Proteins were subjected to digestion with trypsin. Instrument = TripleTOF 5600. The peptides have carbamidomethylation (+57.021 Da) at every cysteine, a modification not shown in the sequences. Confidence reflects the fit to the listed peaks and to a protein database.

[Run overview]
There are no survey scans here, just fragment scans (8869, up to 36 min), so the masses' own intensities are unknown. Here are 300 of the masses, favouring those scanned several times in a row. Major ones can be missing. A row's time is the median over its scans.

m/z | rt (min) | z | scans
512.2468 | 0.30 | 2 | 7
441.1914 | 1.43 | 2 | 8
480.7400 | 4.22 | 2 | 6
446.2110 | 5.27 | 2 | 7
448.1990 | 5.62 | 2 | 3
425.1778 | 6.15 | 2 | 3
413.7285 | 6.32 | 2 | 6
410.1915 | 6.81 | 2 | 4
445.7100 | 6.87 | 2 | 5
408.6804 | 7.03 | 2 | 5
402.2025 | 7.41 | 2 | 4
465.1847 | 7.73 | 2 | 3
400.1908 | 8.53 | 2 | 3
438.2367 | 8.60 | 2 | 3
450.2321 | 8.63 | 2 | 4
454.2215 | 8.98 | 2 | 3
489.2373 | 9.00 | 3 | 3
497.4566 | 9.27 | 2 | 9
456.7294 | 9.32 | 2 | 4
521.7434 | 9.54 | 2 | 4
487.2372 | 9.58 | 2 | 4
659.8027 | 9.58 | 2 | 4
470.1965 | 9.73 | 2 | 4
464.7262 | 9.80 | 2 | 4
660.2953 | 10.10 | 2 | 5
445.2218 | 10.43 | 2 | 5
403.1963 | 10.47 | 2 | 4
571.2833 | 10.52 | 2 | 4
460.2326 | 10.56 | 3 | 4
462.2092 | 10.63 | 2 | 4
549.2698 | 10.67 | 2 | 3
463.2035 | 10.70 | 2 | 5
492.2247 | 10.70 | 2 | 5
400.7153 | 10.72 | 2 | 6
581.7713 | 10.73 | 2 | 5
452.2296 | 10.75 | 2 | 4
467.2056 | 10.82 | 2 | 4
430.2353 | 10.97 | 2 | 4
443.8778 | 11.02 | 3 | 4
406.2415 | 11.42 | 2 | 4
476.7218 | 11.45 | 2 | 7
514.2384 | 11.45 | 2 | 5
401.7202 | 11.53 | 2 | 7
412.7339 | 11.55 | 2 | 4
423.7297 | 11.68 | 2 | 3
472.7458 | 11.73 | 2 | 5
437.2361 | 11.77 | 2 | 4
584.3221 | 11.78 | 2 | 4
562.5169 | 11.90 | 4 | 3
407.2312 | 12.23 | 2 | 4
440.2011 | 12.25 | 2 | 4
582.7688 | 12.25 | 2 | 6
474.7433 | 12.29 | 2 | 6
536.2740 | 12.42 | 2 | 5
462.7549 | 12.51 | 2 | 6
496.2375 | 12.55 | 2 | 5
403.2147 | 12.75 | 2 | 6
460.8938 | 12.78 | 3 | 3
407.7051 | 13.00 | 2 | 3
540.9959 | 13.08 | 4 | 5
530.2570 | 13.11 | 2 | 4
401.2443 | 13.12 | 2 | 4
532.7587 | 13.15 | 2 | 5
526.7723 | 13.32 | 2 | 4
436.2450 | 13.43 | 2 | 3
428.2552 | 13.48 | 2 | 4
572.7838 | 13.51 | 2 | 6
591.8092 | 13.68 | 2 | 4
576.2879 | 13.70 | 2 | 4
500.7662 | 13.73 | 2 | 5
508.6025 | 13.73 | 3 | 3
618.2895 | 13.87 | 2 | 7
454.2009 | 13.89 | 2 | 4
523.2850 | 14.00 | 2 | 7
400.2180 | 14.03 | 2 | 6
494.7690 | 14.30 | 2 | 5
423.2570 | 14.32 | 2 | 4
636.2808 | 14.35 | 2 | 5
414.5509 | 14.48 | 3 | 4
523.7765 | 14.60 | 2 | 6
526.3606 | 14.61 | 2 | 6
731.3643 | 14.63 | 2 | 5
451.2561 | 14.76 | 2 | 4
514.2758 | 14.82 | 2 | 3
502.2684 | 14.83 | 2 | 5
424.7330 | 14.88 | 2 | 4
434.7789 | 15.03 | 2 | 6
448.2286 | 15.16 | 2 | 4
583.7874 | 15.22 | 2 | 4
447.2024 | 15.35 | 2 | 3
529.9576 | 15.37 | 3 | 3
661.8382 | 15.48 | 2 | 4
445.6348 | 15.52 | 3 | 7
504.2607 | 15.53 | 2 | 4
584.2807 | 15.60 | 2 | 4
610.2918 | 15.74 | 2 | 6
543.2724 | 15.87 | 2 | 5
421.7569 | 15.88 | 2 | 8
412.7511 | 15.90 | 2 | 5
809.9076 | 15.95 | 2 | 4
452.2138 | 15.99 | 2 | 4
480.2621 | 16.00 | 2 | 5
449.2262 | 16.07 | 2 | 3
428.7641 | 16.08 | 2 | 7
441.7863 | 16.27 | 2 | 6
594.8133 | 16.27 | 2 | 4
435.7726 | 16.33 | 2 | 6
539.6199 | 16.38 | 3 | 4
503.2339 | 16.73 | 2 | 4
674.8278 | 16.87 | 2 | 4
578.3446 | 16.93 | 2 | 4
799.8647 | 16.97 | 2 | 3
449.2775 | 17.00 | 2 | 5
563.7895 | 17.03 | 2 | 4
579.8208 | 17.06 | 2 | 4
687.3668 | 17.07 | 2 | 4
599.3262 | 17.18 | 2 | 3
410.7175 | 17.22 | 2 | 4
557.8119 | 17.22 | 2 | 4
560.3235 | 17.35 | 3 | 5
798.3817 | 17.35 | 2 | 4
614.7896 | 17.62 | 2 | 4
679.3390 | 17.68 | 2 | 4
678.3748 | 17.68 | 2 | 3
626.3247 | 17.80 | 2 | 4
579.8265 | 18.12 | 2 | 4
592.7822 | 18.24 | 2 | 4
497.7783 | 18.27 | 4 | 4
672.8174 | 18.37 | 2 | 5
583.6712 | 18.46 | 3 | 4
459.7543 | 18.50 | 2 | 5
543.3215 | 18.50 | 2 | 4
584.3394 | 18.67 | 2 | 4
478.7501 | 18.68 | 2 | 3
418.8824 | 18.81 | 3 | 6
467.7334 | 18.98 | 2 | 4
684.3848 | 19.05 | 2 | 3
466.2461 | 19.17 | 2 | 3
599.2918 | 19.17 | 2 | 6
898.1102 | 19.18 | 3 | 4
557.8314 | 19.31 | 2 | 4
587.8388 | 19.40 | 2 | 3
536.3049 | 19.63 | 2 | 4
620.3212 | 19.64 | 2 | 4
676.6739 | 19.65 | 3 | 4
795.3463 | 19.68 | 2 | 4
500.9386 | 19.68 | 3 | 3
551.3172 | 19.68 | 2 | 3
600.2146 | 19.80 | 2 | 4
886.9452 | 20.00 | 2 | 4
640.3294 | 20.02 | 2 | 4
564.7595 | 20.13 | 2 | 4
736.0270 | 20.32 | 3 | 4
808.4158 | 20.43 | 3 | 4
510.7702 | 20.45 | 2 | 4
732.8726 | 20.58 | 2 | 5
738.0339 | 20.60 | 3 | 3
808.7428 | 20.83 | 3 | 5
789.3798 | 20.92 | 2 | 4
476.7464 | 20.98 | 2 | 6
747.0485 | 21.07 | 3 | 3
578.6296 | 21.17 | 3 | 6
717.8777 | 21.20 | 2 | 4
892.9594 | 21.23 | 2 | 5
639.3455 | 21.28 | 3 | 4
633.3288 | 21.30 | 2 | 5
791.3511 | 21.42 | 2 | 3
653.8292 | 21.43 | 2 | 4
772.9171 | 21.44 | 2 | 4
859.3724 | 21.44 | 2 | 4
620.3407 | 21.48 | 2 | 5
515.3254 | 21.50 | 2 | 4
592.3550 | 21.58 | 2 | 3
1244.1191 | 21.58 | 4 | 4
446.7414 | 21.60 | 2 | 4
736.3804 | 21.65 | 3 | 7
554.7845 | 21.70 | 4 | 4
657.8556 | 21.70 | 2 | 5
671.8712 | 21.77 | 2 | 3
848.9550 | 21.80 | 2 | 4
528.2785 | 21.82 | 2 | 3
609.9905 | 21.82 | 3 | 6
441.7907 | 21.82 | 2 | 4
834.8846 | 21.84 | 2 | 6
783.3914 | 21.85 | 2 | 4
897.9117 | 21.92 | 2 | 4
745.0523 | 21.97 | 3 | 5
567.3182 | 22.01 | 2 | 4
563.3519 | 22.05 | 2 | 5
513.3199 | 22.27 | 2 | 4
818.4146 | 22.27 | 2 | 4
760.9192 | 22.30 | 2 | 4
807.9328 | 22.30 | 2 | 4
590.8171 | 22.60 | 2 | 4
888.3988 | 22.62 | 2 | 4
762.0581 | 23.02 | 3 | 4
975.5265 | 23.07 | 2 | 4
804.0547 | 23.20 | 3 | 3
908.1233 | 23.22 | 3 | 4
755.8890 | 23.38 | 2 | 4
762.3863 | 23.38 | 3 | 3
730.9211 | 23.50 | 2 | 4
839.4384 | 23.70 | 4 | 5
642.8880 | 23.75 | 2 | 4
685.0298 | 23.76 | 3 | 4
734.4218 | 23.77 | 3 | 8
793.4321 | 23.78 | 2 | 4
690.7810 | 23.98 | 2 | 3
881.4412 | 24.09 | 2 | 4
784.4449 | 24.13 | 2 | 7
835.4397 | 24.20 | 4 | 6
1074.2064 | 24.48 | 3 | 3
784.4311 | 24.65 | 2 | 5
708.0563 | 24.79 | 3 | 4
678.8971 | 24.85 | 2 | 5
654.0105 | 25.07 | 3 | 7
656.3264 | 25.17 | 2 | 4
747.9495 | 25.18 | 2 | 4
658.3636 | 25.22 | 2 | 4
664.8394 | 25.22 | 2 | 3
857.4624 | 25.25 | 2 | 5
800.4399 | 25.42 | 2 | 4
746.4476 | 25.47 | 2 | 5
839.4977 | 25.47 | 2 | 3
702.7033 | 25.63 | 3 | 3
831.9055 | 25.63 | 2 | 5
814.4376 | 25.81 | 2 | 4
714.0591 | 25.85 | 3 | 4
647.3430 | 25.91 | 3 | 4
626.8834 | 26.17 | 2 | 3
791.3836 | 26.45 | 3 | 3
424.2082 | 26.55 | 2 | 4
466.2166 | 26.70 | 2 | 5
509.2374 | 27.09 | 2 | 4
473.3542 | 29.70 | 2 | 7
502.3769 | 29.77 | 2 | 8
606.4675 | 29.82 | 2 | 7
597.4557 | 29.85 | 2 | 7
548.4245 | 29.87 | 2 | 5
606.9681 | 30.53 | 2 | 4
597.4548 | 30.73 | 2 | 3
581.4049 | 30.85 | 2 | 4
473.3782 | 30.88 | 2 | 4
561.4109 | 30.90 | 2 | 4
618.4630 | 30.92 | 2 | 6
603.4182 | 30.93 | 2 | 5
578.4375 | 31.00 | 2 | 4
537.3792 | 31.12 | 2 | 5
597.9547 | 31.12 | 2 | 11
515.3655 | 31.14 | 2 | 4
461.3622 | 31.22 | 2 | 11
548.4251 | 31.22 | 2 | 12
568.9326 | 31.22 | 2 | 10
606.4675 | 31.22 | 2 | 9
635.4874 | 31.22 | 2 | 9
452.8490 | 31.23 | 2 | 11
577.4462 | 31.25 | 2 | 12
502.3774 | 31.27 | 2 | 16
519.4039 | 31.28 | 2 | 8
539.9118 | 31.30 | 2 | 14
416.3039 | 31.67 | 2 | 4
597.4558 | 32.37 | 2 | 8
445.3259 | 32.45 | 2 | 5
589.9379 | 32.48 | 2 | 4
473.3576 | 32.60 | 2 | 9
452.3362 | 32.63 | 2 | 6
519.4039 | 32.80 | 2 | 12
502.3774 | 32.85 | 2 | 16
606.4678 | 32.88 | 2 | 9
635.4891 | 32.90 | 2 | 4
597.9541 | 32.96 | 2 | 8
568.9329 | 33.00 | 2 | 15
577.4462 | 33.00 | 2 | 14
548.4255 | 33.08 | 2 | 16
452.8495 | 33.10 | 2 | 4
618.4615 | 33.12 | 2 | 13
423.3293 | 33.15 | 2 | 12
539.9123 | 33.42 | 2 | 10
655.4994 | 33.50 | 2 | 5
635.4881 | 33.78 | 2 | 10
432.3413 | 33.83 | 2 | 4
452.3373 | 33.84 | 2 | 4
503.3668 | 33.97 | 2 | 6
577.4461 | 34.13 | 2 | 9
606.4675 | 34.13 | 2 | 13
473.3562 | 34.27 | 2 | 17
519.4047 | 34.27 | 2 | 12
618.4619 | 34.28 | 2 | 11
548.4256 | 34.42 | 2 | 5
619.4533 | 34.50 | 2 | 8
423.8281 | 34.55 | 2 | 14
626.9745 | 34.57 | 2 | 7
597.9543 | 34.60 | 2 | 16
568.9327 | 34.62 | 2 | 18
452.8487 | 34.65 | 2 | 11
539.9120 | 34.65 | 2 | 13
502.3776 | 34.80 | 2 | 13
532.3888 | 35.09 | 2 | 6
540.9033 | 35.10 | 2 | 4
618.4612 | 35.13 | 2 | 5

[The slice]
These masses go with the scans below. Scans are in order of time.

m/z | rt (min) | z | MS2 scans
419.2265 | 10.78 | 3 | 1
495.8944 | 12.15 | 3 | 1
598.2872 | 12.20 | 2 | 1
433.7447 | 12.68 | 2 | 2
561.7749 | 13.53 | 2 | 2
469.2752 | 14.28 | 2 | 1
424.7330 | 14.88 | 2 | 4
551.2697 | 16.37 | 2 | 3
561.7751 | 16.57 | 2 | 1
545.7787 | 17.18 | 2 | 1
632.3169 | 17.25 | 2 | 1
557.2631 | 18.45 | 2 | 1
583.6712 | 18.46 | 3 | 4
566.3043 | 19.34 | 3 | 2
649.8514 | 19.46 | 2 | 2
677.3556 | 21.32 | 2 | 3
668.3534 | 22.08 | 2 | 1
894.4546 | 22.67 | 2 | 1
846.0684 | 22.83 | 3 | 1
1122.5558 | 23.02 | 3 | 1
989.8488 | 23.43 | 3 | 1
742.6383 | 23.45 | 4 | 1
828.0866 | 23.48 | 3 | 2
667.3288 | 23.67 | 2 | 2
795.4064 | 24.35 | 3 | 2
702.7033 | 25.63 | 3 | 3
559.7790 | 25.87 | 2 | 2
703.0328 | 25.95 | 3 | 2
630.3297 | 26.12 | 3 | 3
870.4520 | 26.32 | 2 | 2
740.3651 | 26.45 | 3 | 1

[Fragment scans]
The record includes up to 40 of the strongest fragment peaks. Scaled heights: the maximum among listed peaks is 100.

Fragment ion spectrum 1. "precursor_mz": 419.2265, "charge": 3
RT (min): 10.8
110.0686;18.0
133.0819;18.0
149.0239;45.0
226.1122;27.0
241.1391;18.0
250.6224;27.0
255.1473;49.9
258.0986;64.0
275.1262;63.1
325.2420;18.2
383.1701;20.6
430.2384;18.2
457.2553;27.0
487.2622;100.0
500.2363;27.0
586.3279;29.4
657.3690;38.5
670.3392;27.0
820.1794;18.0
Marked peaks: 487.26 = y5, 275.13 = b2, 255.15 = y2-NH3, 657.37 = y7, 586.33 = y6, 250.62 = b4^2+, 500.24 = b4, 670.34 = b6, 430.24 = y4, 110.07 = Imm-H
Top hit: HHPQVAVGASPR - very high

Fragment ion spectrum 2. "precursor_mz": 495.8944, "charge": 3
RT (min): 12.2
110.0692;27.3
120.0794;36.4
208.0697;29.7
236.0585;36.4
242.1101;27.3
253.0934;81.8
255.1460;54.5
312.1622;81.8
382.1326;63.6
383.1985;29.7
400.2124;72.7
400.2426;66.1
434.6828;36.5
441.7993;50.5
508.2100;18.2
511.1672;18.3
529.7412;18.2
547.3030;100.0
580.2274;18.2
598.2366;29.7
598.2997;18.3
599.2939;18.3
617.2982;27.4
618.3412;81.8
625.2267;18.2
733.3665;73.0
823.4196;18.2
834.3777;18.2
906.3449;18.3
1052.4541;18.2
Marked peaks: 547.30 = y5, 253.09 = b2, 312.16 = y3-NH3, 618.34 = y6, 733.37 = y7, 382.13 = b3, 255.15 = y2-NH3, 434.68 = b7^2+, 120.08 = Imm-F, 383.20 = y4-NH3, 617.30 = y11^2+, 110.07 = Imm-H, 625.23 = b5
Top hit: DHEENKDAFAGPR - very high

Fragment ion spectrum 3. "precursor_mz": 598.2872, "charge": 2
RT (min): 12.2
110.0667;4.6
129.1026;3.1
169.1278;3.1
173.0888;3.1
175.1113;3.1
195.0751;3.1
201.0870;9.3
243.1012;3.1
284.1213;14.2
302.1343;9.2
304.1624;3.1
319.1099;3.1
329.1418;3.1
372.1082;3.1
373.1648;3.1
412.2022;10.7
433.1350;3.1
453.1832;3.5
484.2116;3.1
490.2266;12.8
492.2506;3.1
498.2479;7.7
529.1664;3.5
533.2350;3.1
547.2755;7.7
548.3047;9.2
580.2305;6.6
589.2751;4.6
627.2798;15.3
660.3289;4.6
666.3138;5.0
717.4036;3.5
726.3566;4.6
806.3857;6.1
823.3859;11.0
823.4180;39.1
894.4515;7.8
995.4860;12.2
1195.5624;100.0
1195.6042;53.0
Marked peaks: 1195.56 = precursor, 823.42 = y7, 627.28 = y5, 284.12 = b3-H2O, 490.23 = y4, 995.49 = y9, 412.20 = y7^2+, 201.09 = b2, 302.13 = b3, 894.45 = y8, 498.25 = y9^2+, 806.39 = y7-NH3, 589.28 = precursor-H2O^2+, 726.36 = y6, 173.09 = a2, 304.16 = y2, 373.16 = b4
Top hit: AETAPVHGEER - very high

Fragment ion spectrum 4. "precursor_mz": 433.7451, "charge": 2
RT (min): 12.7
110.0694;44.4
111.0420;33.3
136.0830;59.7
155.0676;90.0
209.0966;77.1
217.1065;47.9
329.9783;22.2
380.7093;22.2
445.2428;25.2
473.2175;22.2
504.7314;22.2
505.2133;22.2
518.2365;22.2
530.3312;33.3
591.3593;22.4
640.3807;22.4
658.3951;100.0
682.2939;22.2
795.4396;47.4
Marked peaks: 658.40 = y5, 795.44 = y6, 110.07 = Imm-H, 530.33 = y4, 640.38 = y5-H2O
Top hit: AHQLELR - high

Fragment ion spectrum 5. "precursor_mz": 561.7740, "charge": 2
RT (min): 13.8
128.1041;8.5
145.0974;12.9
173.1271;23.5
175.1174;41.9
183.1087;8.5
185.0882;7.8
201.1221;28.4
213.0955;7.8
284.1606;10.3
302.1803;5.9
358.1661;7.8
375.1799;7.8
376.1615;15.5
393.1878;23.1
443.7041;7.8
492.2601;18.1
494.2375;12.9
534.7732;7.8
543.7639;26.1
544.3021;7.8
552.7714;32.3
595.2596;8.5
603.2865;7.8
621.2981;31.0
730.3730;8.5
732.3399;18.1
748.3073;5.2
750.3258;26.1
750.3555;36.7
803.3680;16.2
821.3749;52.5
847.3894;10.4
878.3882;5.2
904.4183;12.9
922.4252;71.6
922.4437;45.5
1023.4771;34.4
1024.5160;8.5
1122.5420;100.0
Marked peaks: 1122.54 = precursor, 922.43 = y7, 821.37 = y6, 175.12 = y1, 750.36 = y5, 1023.48 = y8, 552.77 = precursor-H2O^2+, 621.30 = y4, 201.12 = b2, 173.13 = a2, 393.19 = y2, 492.26 = y3, 732.34 = y5-H2O, 803.37 = y6-H2O, 376.16 = y2-NH3, 904.42 = y7-H2O, 284.16 = b3-H2O, 730.37 = b7, 375.18 = y2-H2O, 603.29 = y4-H2O
Top hit: VTTAEEVW(+31.99)R - high

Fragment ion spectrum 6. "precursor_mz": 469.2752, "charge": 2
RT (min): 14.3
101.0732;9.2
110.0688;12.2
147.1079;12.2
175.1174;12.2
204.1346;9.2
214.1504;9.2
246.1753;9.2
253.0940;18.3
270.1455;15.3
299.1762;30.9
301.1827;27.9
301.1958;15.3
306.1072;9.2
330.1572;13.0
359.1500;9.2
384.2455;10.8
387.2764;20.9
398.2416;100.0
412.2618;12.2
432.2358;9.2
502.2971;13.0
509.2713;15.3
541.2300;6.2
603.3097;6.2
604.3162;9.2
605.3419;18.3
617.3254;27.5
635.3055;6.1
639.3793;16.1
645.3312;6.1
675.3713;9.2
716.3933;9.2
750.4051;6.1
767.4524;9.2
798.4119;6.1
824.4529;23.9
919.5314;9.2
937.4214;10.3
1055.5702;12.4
Marked peaks: 398.24 = y4, 299.18 = b3, 301.18 = y3, 824.45 = y8, 639.38 = y6, 509.27 = y5-NH3, 412.26 = b4, 204.13 = y2, 767.45 = y7, 750.41 = y7-NH3
Top hit: LGQIQPPGK - very high

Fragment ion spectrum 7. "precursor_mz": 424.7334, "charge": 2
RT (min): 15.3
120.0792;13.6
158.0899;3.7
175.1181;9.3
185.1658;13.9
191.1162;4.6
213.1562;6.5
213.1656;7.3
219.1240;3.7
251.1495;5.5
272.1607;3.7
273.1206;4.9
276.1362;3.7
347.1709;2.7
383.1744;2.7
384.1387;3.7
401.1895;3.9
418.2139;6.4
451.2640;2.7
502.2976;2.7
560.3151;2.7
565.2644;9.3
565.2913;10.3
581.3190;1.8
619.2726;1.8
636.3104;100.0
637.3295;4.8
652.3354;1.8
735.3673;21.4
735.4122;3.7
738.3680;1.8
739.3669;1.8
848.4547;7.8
Marked peaks: 735.37 = y6, 120.08 = Imm-F, 175.12 = y1, 565.26 = y4, 848.45 = precursor, 213.16 = b2, 158.09 = y1-NH3, 619.27 = y5-NH3
Top hit: IVAFQDR - high

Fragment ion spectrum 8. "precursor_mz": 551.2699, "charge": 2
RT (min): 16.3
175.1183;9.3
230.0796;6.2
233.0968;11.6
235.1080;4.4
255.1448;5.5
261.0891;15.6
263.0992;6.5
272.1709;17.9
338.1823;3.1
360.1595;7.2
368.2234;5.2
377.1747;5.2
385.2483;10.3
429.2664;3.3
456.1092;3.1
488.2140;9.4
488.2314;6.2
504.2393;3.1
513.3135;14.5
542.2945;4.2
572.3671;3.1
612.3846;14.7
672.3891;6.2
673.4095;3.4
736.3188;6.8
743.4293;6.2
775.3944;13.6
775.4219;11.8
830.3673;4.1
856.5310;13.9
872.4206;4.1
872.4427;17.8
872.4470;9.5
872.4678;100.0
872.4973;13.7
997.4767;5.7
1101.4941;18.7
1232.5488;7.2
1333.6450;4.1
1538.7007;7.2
Marked peaks: 872.47 = y7, 272.17 = y2, 261.09 = int PM(+31.99), 612.38 = y5, 513.31 = y4, 775.42 = y6, 233.10 = int PM(+31.99)-CO, 385.25 = y3, 488.21 = int PM(+31.99)VQ, 175.12 = y1, 360.16 = int PM(+31.99)V, 230.08 = b2, 255.14 = y2-NH3, 368.22 = y3-NH3, 830.37 = b7
Top hit: NDPM(+31.99)VQIPR - high

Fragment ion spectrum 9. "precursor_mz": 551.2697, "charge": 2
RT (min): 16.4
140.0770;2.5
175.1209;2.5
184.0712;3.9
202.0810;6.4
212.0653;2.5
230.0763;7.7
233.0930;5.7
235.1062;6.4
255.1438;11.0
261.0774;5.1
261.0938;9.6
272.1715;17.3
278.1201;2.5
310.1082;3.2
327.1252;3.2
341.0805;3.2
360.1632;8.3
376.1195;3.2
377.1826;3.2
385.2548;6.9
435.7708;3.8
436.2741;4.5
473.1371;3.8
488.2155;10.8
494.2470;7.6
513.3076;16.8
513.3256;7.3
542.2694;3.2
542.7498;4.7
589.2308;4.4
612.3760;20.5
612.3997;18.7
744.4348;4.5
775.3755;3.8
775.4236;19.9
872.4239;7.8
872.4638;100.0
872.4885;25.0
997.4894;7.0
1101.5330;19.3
The same precursor as scan 8 and at about the same time. Shared peaks include that scan's b2, y1, y2, y3, y4, y5, y6 and y7.
Marked peaks: 872.46 = y7, 612.38 = y5, 775.42 = y6, 1101.53 = precursor, 272.17 = y2, 513.31 = y4, 255.14 = y2-NH3, 488.22 = int PM(+31.99)VQ, 230.08 = b2, 494.25 = y8^2+, 385.25 = y3, 202.08 = a2, 542.75 = precursor-NH3^2+, 589.23 = b5, 473.14 = b4-NH3, 327.13 = b3, 542.27 = precursor-H2O^2+, 310.11 = b3-NH3, 376.12 = int DPM(+31.99), 175.12 = y1, 212.07 = b2-H2O
Top hit: NDPM(+31.99)VQIPR - high

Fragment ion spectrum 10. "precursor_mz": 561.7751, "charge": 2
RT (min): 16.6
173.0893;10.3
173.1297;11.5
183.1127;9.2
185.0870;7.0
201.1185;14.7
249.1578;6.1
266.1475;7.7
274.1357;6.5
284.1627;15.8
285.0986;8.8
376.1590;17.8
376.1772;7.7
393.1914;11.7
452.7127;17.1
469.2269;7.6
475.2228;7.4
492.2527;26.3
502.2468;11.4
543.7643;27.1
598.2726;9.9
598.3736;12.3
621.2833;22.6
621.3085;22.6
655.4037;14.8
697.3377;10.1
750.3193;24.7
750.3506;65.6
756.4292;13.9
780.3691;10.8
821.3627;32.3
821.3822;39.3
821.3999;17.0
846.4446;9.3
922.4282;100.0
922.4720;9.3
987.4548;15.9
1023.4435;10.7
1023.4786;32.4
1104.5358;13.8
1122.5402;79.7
The same precursor as scan 5, but 3 min later. Shared peaks include that scan's y2, y3, y4, y5, y6, y7 and y8.
Marked peaks: 922.43 = y7, 1122.54 = precursor, 750.35 = y5, 821.38 = y6, 1023.48 = y8, 492.25 = y3, 621.31 = y4, 376.16 = y2-NH3, 452.71 = y7-H2O^2+, 284.16 = b3-H2O, 393.19 = y2, 173.13 = a2, 502.25 = b5, 183.11 = b2-H2O, 475.22 = y3-NH3
Top hit: VTTAEEVW(+31.99)R - high

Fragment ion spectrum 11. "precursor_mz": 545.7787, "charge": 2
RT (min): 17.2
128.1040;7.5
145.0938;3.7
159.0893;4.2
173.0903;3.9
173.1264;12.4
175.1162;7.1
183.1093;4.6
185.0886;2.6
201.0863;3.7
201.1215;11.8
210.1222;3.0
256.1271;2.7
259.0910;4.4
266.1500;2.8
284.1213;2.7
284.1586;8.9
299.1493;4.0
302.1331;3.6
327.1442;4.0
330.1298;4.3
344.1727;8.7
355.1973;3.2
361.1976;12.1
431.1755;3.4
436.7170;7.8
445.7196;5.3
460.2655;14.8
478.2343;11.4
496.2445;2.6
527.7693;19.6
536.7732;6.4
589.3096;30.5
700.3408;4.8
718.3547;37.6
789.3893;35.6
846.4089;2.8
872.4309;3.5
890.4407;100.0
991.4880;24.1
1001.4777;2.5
Against scan 5, this peptide measures about 31.99 Da lighter. Shared peaks include scan 5's b2 and y1. Shifted by that mass: scan 5's y2 to 361.20, y3 to 460.27, y4 to 589.31, y5 to 718.35, y6 to 789.39.
Marked peaks: 890.44 = y7, 718.35 = y5, 789.39 = y6, 589.31 = y4, 991.49 = y8, 460.27 = y3, 173.13 = a2, 361.20 = y2, 201.12 = b2, 284.16 = b3-H2O, 344.17 = y2-NH3, 436.72 = y7-H2O^2+, 175.12 = y1, 536.77 = precursor-H2O^2+, 445.72 = y7^2+, 700.34 = y5-H2O, 183.11 = b2-H2O, 259.09 = int EE, 330.13 = int AEE, 159.09 = Imm-W, 173.09 = int TA, 201.09 = int AE, 302.13 = int TAE, 872.43 = y7-H2O, 431.18 = int TAEE, 355.20 = b4-H2O, 284.12 = int TAE-H2O, 496.24 = y8^2+
Top hit: VTTAEEVWR - very high

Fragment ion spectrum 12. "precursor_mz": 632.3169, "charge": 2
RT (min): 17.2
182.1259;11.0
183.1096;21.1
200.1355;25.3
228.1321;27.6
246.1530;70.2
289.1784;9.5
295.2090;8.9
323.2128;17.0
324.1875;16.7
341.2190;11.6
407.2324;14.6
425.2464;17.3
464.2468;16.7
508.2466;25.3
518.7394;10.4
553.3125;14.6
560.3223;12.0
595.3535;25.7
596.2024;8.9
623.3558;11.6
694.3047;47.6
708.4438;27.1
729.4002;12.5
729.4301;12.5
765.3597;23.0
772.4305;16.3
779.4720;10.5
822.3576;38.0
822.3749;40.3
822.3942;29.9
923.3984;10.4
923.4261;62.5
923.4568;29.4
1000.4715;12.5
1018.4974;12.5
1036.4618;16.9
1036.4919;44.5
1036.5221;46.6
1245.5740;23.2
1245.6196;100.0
Marked peaks: 246.15 = y2, 923.43 = y9, 694.30 = y6, 1036.49 = y10, 822.37 = y8, 228.13 = b2, 200.14 = a2, 508.25 = y4, 765.36 = y7, 425.25 = b4-NH3, 323.21 = b3-H2O, 324.19 = b3-NH3, 1000.47 = b10-H2O, 1018.50 = b10, 341.22 = b3
Top hit: QVLTGAGEFDAR - very high

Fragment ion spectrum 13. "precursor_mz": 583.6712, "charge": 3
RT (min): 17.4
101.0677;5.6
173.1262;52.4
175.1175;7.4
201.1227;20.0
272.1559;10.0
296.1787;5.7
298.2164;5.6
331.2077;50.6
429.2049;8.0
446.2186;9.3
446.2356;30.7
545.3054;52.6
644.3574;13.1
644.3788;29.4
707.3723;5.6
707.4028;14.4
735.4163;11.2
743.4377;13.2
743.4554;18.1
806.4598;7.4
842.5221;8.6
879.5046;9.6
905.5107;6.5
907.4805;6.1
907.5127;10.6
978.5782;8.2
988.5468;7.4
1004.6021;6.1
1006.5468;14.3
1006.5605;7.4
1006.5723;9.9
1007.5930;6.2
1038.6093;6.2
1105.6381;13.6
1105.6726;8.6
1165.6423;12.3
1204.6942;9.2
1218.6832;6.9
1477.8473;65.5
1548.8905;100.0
Marked peaks: 1548.89 = y15, 1477.85 = y14, 545.31 = y5, 173.13 = a2, 331.21 = y3, 446.24 = y4, 644.38 = y6, 201.12 = b2, 1105.64 = b11, 743.44 = y7, 907.51 = b9, 272.16 = b3, 1006.57 = b10, 879.50 = a9, 1204.69 = b12, 842.52 = y8, 978.58 = a10, 429.20 = y4-NH3, 175.12 = y1, 988.55 = b10-H2O
Top hit: TVAPGREPVVVVVDGVR - very high

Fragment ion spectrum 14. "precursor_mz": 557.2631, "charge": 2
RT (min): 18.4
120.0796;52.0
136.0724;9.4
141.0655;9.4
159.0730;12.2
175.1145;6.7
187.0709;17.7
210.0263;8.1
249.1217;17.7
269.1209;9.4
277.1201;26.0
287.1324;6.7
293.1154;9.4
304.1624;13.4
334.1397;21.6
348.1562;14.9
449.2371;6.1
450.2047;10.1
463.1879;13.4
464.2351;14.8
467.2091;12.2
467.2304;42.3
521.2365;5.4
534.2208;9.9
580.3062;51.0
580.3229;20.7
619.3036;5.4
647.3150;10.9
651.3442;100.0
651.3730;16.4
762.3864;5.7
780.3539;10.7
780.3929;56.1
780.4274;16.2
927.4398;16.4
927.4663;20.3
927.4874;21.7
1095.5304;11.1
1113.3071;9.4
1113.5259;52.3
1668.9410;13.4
Marked peaks: 651.34 = y5, 780.39 = y6, 1113.53 = precursor, 120.08 = Imm-F, 580.31 = y4, 467.23 = y3, 277.12 = int EF, 334.14 = b3, 927.47 = y7, 187.07 = b2, 348.16 = int FEA, 464.24 = y7^2+, 304.16 = y2, 463.19 = b4, 647.32 = b6, 450.20 = y3-NH3, 534.22 = b5, 293.12 = int YE, 287.13 = y2-NH3, 762.39 = y6-H2O
Top hit: GEFEAIYER - very high

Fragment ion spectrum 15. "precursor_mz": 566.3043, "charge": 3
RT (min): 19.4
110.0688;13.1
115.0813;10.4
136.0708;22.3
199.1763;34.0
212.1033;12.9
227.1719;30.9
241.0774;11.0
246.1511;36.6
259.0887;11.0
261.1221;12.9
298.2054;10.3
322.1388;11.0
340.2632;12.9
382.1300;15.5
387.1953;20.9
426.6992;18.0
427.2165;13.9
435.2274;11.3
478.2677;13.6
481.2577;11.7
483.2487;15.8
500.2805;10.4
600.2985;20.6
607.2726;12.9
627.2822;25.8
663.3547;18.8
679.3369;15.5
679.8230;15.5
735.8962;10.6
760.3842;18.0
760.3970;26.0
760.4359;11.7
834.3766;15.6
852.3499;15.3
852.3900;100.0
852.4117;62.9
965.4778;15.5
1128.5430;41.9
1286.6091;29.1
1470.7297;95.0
Marked peaks: 852.39 = y7, 1470.73 = y13, 1128.54 = y9, 227.17 = b2, 1286.61 = y11, 627.28 = y5, 600.30 = y10^2+, 426.70 = y7^2+, 483.25 = y8^2+, 834.38 = y7-H2O, 679.34 = y12^2+, 965.48 = y8, 110.07 = Imm-H, 340.26 = b3, 322.14 = int SAY
Top hit: LIIASAYLPQHEDAR - very high

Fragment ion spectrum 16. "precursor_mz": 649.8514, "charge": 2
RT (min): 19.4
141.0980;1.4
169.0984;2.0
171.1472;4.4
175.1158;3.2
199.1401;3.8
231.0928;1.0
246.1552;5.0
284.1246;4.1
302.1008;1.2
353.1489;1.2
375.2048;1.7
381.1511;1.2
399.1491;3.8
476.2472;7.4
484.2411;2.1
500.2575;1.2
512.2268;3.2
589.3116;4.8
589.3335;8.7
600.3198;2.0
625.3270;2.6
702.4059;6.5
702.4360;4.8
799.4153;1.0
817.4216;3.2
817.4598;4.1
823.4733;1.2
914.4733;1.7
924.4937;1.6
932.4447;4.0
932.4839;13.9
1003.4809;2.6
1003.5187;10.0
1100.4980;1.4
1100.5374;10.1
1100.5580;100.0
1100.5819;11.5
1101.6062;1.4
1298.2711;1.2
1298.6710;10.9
Marked peaks: 1100.56 = y10, 932.48 = y8, 1003.52 = y9, 589.33 = y5, 476.25 = y4, 702.41 = y6, 246.16 = y2, 171.15 = a2, 284.12 = int PAD, 399.15 = int PADD, 175.12 = y1, 169.10 = int PA, 600.32 = y11^2+, 375.20 = y3, 914.47 = y8-H2O, 924.49 = b9, 302.10 = int ADD, 799.42 = y7-H2O
Top hit: VVPADDLLTEAR - very high

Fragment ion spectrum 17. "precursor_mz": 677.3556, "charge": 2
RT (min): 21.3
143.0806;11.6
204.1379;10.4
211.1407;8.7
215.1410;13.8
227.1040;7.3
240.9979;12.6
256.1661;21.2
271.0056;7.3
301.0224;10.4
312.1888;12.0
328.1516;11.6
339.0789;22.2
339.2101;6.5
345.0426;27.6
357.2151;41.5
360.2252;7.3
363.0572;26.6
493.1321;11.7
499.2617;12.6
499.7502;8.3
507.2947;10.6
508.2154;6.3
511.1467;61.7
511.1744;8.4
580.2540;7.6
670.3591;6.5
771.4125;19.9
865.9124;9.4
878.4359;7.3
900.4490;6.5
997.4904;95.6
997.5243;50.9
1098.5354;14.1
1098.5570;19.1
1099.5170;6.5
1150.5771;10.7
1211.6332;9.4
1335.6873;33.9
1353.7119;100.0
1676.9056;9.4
Marked peaks: 1353.71 = precursor, 997.49 = y9, 357.22 = b4, 256.17 = b3, 771.41 = y7, 1098.56 = y10, 499.26 = y9^2+, 143.08 = b2, 328.15 = int TPE, 1150.58 = b11, 507.29 = y5, 204.14 = y2, 1211.63 = y11, 360.23 = y4, 900.45 = y8, 670.36 = y6
Top hit: AALTPETYFGVGK - very high

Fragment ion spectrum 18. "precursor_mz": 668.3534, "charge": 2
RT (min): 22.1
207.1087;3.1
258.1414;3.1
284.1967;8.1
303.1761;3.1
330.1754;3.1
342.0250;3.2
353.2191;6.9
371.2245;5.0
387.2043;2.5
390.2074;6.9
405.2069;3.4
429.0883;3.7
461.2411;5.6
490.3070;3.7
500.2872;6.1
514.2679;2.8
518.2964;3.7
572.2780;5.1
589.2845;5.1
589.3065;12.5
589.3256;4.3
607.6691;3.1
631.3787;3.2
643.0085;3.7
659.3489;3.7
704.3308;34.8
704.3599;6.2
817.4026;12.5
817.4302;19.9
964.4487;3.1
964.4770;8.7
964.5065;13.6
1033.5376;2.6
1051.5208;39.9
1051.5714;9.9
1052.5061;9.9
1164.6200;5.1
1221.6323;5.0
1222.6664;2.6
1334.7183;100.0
Marked peaks: -
Top hit: unassigned

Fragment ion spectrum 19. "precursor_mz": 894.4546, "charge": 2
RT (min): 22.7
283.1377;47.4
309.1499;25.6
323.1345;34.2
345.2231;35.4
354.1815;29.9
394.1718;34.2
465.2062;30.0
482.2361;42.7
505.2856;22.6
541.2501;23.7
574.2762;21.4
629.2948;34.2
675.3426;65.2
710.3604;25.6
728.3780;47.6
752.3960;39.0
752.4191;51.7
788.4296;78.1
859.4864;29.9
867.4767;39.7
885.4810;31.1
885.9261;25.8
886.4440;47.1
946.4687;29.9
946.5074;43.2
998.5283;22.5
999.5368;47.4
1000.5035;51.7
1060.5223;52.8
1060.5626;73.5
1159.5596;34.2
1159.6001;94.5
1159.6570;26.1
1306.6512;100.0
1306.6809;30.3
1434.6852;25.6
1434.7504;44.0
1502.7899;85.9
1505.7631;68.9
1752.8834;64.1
Marked peaks: 1159.60 = y11, 788.43 = y7, 1505.76 = y14, 675.34 = y6, 1060.52 = y10, 1000.50 = b11, 728.38 = b8, 283.14 = b4, 1434.75 = y13, 946.51 = y9, 482.24 = b6, 345.22 = y3, 629.29 = b7, 1306.68 = y12, 465.21 = b6-NH3, 354.18 = b5, 885.93 = precursor-NH3^2+, 710.36 = b8-H2O
Top hit: GPGAAQFVNSALTNDLGR - very high

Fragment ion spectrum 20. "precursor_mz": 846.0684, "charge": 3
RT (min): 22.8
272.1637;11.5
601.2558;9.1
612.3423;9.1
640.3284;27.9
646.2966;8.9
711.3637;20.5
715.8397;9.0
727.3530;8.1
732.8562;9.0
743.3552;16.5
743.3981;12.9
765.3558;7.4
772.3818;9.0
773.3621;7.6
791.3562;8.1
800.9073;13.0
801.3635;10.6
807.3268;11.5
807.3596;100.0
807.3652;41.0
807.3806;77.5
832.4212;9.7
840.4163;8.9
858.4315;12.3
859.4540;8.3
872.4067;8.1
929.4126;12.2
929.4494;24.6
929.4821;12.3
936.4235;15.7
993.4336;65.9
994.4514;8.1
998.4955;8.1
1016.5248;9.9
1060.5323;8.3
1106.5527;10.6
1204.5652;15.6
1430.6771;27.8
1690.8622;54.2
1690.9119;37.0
Marked peaks: 993.43 = y9, 807.37 = y7, 640.33 = b7, 1430.68 = b15, 711.36 = b8, 936.42 = y8, 929.48 = b10, 858.43 = b9, 272.16 = b3, 1016.52 = b11, 840.42 = b9-H2O, 872.41 = y8-CH4SO, 998.50 = b11-H2O
Top hit: IASPDGVAFASIDGELGEPSEM(+15.99)TAR - high

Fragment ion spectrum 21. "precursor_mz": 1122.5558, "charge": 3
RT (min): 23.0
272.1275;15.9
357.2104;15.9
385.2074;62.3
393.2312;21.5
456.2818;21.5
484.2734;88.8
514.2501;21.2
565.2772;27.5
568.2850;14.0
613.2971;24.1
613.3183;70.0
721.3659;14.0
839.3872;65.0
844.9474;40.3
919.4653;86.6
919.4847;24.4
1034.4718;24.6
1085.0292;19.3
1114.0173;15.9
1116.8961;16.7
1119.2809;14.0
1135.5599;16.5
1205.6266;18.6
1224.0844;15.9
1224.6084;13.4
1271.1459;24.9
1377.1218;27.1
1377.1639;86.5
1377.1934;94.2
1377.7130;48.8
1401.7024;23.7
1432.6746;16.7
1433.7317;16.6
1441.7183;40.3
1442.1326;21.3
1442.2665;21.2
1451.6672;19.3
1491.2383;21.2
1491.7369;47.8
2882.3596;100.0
Marked peaks: 2882.36 = y28, 484.27 = b5, 919.47 = y9, 1377.16 = y27^2+, 613.32 = b6, 839.39 = y16^2+, 385.21 = b4, 1491.74 = y29^2+ 13C, 844.95 = b17^2+, 1441.72 = y28^2+, 565.28 = y5, 1271.15 = y25^2+, 1034.47 = y10, 393.23 = y3, 456.28 = a5, 1491.24 = y29^2+, 1451.67 = y14, 1085.03 = y21^2+, 1432.67 = y28-H2O^2+, 1116.90 = precursor-NH3^3+, 1433.73 = b14, 1135.56 = y11, 272.13 = b3, 1224.08 = b24^2+, 721.37 = y7
Top hit: GVDLVEPDGTTIHVGVVPETSQTDPTGVGDAFR - high

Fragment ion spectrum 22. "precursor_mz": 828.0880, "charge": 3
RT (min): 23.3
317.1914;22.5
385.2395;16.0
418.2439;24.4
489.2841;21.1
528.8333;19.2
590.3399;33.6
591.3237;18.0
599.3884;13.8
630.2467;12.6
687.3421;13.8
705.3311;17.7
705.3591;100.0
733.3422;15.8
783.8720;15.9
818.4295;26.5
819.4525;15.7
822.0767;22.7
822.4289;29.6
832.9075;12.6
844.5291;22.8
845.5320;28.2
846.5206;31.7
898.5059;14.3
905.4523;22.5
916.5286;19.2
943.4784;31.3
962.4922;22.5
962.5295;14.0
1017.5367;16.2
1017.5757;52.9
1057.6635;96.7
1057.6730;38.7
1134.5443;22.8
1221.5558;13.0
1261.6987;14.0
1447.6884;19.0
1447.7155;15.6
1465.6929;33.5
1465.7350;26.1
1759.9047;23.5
Marked peaks: 705.36 = y7, 1017.58 = b10, 1465.69 = y15, 822.43 = precursor-NH3^3+, 818.43 = y8, 418.24 = y4, 1759.90 = b18-H2O, 1134.54 = y12, 822.08 = precursor-H2O^3+, 317.19 = y3, 905.45 = y9, 962.49 = y10, 489.28 = y5, 916.53 = b9, 1447.69 = y15-H2O, 385.24 = b4, 783.87 = y16^2+, 733.34 = y15^2+, 898.51 = b9-H2O, 1261.70 = b12, 687.34 = y7-H2O, 1221.56 = y13
Top hit: LGTLLTAM(+15.99)VTPFSGDGSLDTATAAR - very high

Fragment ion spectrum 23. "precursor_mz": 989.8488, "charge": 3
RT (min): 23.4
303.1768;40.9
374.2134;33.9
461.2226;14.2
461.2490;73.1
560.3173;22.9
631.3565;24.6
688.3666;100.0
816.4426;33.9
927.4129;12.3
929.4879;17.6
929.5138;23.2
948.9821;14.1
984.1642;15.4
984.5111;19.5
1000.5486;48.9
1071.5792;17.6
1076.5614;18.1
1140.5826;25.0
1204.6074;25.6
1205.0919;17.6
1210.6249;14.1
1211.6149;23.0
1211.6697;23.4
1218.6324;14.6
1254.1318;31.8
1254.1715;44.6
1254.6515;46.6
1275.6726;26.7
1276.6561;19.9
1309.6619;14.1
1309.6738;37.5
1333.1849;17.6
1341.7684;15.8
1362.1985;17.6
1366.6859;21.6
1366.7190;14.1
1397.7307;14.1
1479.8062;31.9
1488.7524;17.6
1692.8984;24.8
Marked peaks: 688.37 = y8, 461.25 = y5, 1000.55 = y11, 303.18 = y3, 1309.67 = b13, 374.21 = y4, 816.44 = y9, 1479.81 = b15, 1254.13 = b27^2+, 1275.67 = y14, 1204.61 = b26^2+, 1140.58 = b24^2+, 1692.90 = b18, 631.36 = y7, 929.51 = y10, 560.32 = y6, 1366.69 = b14, 984.51 = b21^2+, 1076.56 = b23^2+, 1333.18 = b29^2+, 1488.75 = y17, 1071.58 = y12, 984.16 = precursor-NH3^3+, 1218.63 = y13, 1210.62 = b12, 948.98 = b20^2+, 927.41 = b9
Top hit: TADVRPGDDVAIVGLGGVGM(+15.99)AALQGAVSAGAR - very high

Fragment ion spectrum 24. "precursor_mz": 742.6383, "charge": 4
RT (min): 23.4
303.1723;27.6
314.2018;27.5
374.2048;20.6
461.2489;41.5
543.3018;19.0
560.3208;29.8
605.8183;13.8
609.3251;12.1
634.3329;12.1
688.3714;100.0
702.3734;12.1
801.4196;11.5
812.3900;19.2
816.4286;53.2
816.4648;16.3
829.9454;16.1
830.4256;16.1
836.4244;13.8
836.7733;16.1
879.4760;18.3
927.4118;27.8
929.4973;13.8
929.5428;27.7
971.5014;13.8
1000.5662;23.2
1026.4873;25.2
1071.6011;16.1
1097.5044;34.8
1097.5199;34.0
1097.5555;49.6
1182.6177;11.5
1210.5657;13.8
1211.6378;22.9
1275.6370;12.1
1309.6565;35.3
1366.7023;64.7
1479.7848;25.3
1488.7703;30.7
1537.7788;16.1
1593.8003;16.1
The same neutral mass as scan 23, at another charge and at about the same time. The peaks in common include scan 23's y3, y5, y6, y8, y9, y11, y12 and y17.
Marked peaks: 688.37 = y8, 1366.70 = b14, 816.43 = y9, 461.25 = y5, 1309.66 = b13, 1097.52 = b11, 1488.77 = y17, 560.32 = y6, 927.41 = b9, 303.17 = y3, 1479.78 = b15, 1026.49 = b10, 1000.57 = y11, 812.39 = b8, 879.48 = y20^2+, 829.95 = y19^2+, 1071.60 = y12, 1593.80 = b17, 605.82 = b12^2+, 1275.64 = y14, 801.42 = y18^2+
Top hit: TADVRPGDDVAIVGLGGVGM(+15.99)AALQGAVSAGAR - very high

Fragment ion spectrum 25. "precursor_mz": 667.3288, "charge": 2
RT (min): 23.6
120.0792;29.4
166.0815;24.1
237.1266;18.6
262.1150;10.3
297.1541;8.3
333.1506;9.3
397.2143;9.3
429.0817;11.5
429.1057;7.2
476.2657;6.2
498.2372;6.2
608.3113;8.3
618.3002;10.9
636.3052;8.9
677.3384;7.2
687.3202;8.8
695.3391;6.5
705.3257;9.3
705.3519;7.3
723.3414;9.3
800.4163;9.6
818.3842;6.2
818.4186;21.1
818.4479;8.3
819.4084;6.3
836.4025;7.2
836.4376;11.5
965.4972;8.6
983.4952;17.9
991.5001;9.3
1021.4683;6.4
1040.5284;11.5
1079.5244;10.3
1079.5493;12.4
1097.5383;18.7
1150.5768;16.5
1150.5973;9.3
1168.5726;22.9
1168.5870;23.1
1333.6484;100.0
Marked peaks: 1333.65 = precursor, 120.08 = Imm-F, 1168.57 = b13, 818.42 = b9-H2O, 1097.54 = b12, 237.13 = y2, 983.50 = b10, 1150.58 = b13-H2O, 1040.53 = b11, 836.44 = b9, 618.30 = b7-H2O, 1079.52 = b12-H2O, 705.33 = b8-H2O, 723.34 = b8, 991.50 = y10, 636.31 = b7, 965.50 = b10-H2O, 608.31 = a7, 498.24 = y5
Top hit: EGGVGVHSIFGGAF - very high

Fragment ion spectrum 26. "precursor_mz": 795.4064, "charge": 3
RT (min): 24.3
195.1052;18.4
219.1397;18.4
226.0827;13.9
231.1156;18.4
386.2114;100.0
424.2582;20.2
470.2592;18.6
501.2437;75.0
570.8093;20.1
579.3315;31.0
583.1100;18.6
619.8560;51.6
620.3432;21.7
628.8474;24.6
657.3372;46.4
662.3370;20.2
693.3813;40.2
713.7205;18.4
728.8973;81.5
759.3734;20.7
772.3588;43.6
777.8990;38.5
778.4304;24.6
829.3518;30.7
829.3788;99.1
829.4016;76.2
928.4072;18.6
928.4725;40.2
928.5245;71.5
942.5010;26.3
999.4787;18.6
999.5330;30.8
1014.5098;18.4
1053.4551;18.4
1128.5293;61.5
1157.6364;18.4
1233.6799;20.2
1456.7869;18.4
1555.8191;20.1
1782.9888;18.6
Marked peaks: 386.21 = y3, 829.38 = y8, 501.24 = y4, 928.52 = b9, 1128.53 = y11, 657.34 = y6, 772.36 = y7, 999.53 = b10, 424.26 = int PAVVG, 1555.82 = b16, 999.48 = y10, 1157.64 = b12, 1456.79 = b15
Top hit: LPAVVGYEVAGTVEAVGDGVDPNR - high

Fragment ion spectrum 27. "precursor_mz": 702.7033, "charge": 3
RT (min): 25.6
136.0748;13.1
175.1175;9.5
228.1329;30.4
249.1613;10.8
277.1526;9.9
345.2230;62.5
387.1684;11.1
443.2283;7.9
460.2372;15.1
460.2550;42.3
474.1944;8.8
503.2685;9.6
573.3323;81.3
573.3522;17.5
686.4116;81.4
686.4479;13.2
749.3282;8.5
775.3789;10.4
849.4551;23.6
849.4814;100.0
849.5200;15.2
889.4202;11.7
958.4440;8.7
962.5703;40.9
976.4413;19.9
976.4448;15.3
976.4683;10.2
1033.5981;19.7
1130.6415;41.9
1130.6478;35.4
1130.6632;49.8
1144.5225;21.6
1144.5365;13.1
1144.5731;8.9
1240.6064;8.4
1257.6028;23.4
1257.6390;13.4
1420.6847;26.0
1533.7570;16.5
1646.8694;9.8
Marked peaks: 849.48 = y7, 686.41 = y6, 573.33 = y5, 345.22 = y3, 1130.66 = y10, 460.26 = y4, 962.57 = y8, 228.13 = b2, 1420.68 = b14, 1033.60 = y9, 1533.76 = b15, 976.44 = b10, 1257.64 = b13, 136.07 = Imm-Y, 1144.54 = b12, 889.42 = b9, 249.16 = int LY-CO, 775.38 = b8, 277.15 = int LY, 1646.87 = b16, 503.27 = b4, 175.12 = y1, 958.44 = b10-H2O, 1240.61 = b13-NH3, 443.23 = y4-NH3
Top hit: VQFQSGGANSPALYLLDGLR - very high

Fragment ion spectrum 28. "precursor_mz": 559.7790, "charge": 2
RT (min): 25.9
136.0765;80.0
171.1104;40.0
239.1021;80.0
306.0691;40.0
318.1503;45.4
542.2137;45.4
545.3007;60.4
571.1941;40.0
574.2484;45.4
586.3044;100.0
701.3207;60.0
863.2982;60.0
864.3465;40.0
Marked peaks: 136.08 = Imm-Y, 239.10 = y2, 545.30 = b5, 574.25 = y5, 171.11 = b2
Top hit: GLQVFSFTYG - high

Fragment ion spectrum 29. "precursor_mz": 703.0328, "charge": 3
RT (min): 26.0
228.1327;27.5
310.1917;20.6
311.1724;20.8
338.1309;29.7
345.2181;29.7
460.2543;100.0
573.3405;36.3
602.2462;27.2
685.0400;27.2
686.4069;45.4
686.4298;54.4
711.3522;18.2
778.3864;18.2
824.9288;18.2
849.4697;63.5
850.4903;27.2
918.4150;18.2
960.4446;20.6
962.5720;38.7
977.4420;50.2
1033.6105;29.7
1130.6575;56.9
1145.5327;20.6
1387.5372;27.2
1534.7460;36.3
Relative to scan 27, this peptide measures about 0.99 Da heavier. The peaks in common include scan 27's b2, y3, y4, y5, y7, y8, y9 and y10. Shifted by that mass: scan 27's b10 to 977.44, b12 to 1145.53, b15 to 1534.75.
Marked peaks: 460.25 = y4, 849.47 = y7, 1130.66 = y10, 686.43 = y6, 977.44 = b10, 962.57 = y8, 573.34 = y5, 1534.75 = b15, 345.22 = y3, 1033.61 = y9, 228.13 = b2, 1145.53 = b12
Top hit: VQFQSGGAN(+0.98)SPALYLLDGLR - moderate; alternatively VQFQ(+0.98)SGGANSPALYLLDGLR - very low

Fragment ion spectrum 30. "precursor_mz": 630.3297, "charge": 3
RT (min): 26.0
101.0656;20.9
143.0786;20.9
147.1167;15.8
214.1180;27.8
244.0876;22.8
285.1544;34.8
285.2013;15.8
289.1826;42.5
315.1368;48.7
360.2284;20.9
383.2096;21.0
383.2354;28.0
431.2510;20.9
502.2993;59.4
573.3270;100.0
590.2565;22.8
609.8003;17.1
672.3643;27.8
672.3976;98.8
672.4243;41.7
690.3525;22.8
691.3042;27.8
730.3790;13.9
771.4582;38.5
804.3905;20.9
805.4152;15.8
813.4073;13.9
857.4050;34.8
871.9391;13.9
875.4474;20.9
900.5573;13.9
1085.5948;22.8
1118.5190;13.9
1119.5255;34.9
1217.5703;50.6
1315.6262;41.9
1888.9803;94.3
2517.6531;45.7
Marked peaks: 573.33 = y7, 672.40 = y8, 1888.98 = precursor, 502.30 = y6, 1217.57 = b11, 289.18 = y3, 771.46 = y9, 285.15 = int AAAA, 857.41 = b8-H2O, 214.12 = int AAA, 691.30 = b6, 590.26 = b5, 1085.59 = y12, 101.07 = y2-NH3^2+, 360.23 = y4, 804.39 = b7, 1118.52 = b10
Top hit: NAEFQTLADQVVAAAAAAK - very high

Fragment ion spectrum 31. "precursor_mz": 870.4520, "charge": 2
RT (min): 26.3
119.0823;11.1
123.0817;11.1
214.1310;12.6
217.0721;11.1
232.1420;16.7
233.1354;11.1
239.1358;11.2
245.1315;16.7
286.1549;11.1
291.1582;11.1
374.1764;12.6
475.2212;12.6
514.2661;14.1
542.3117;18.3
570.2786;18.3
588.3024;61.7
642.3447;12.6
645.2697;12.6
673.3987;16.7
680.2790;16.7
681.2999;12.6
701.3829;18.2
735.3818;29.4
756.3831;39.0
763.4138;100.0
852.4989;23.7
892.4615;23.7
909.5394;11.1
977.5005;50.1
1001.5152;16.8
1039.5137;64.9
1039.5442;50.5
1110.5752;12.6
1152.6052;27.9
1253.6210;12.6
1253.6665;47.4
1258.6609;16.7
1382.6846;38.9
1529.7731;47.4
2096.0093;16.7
Marked peaks: 763.41 = y7, 1039.51 = y9, 588.30 = b5, 977.50 = b8, 1253.67 = y11, 1529.77 = y13, 756.38 = y13-H2O^2+, 1382.68 = y12, 1152.61 = y10, 892.46 = y8, 701.38 = b6, 232.14 = y2, 1258.66 = b11, 214.13 = y2-H2O, 475.22 = int PFET
Top hit: LPFETLFEPAISYGR - very high

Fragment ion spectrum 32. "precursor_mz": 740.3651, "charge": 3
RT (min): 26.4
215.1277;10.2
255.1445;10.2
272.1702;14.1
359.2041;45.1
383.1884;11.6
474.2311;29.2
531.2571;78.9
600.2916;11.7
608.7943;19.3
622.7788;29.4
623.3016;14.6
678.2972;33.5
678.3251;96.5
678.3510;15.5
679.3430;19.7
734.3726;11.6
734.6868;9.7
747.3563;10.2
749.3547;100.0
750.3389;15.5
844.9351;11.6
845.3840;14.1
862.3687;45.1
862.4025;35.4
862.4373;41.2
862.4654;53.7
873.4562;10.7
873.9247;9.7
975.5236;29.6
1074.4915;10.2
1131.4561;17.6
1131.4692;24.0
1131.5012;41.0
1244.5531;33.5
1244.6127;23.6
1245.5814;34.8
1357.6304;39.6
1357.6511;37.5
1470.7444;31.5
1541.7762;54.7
Marked peaks: 749.35 = y7, 678.33 = y6, 531.26 = y5, 1541.78 = b14, 359.20 = y3, 862.37 = b7, 862.44 = y8, 1131.50 = b10, 1357.65 = b12, 1244.55 = b11, 1470.74 = b13, 975.52 = y9, 622.78 = b11^2+, 474.23 = y4, 679.34 = b12^2+, 272.17 = y2, 600.29 = b5, 844.94 = b15^2+, 734.37 = precursor-H2O^3+, 747.36 = b6, 255.14 = y2-NH3, 734.69 = precursor-NH3^3+
Top hit: RGEAWFDPDGLILAFGDSPR - very high

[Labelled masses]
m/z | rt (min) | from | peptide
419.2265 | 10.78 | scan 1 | HHPQVAVGASPR
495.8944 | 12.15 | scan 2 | DHEENKDAFAGPR
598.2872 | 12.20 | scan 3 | AETAPVHGEER
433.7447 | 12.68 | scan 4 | AHQLELR
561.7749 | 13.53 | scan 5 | VTTAEEVW(+31.99)R
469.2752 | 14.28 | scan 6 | LGQIQPPGK
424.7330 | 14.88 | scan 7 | IVAFQDR
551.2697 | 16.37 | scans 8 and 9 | NDPM(+31.99)VQIPR
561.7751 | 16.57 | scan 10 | VTTAEEVW(+31.99)R
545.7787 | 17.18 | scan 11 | VTTAEEVWR
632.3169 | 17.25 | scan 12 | QVLTGAGEFDAR
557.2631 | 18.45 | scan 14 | GEFEAIYER
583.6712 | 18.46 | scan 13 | TVAPGREPVVVVVDGVR
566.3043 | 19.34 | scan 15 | LIIASAYLPQHEDAR
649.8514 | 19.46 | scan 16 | VVPADDLLTEAR
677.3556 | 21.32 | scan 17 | AALTPETYFGVGK
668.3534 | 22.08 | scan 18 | not assigned
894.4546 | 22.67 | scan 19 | GPGAAQFVNSALTNDLGR
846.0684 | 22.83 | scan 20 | IASPDGVAFASIDGELGEPSEM(+15.99)TAR
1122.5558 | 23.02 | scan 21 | GVDLVEPDGTTIHVGVVPETSQTDPTGVGDAFR
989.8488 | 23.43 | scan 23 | TADVRPGDDVAIVGLGGVGM(+15.99)AALQGAVSAGAR
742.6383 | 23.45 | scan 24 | TADVRPGDDVAIVGLGGVGM(+15.99)AALQGAVSAGAR
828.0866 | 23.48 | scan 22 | LGTLLTAM(+15.99)VTPFSGDGSLDTATAAR
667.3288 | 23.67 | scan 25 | EGGVGVHSIFGGAF
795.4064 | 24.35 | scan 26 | LPAVVGYEVAGTVEAVGDGVDPNR
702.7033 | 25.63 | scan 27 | VQFQSGGANSPALYLLDGLR
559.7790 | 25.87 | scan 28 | GLQVFSFTYG
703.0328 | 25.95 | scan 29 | VQFQSGGAN(+0.98)SPALYLLDGLR (site uncertain)
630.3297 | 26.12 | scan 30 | NAEFQTLADQVVAAAAAAK
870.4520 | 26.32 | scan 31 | LPFETLFEPAISYGR
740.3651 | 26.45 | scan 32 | RGEAWFDPDGLILAFGDSPR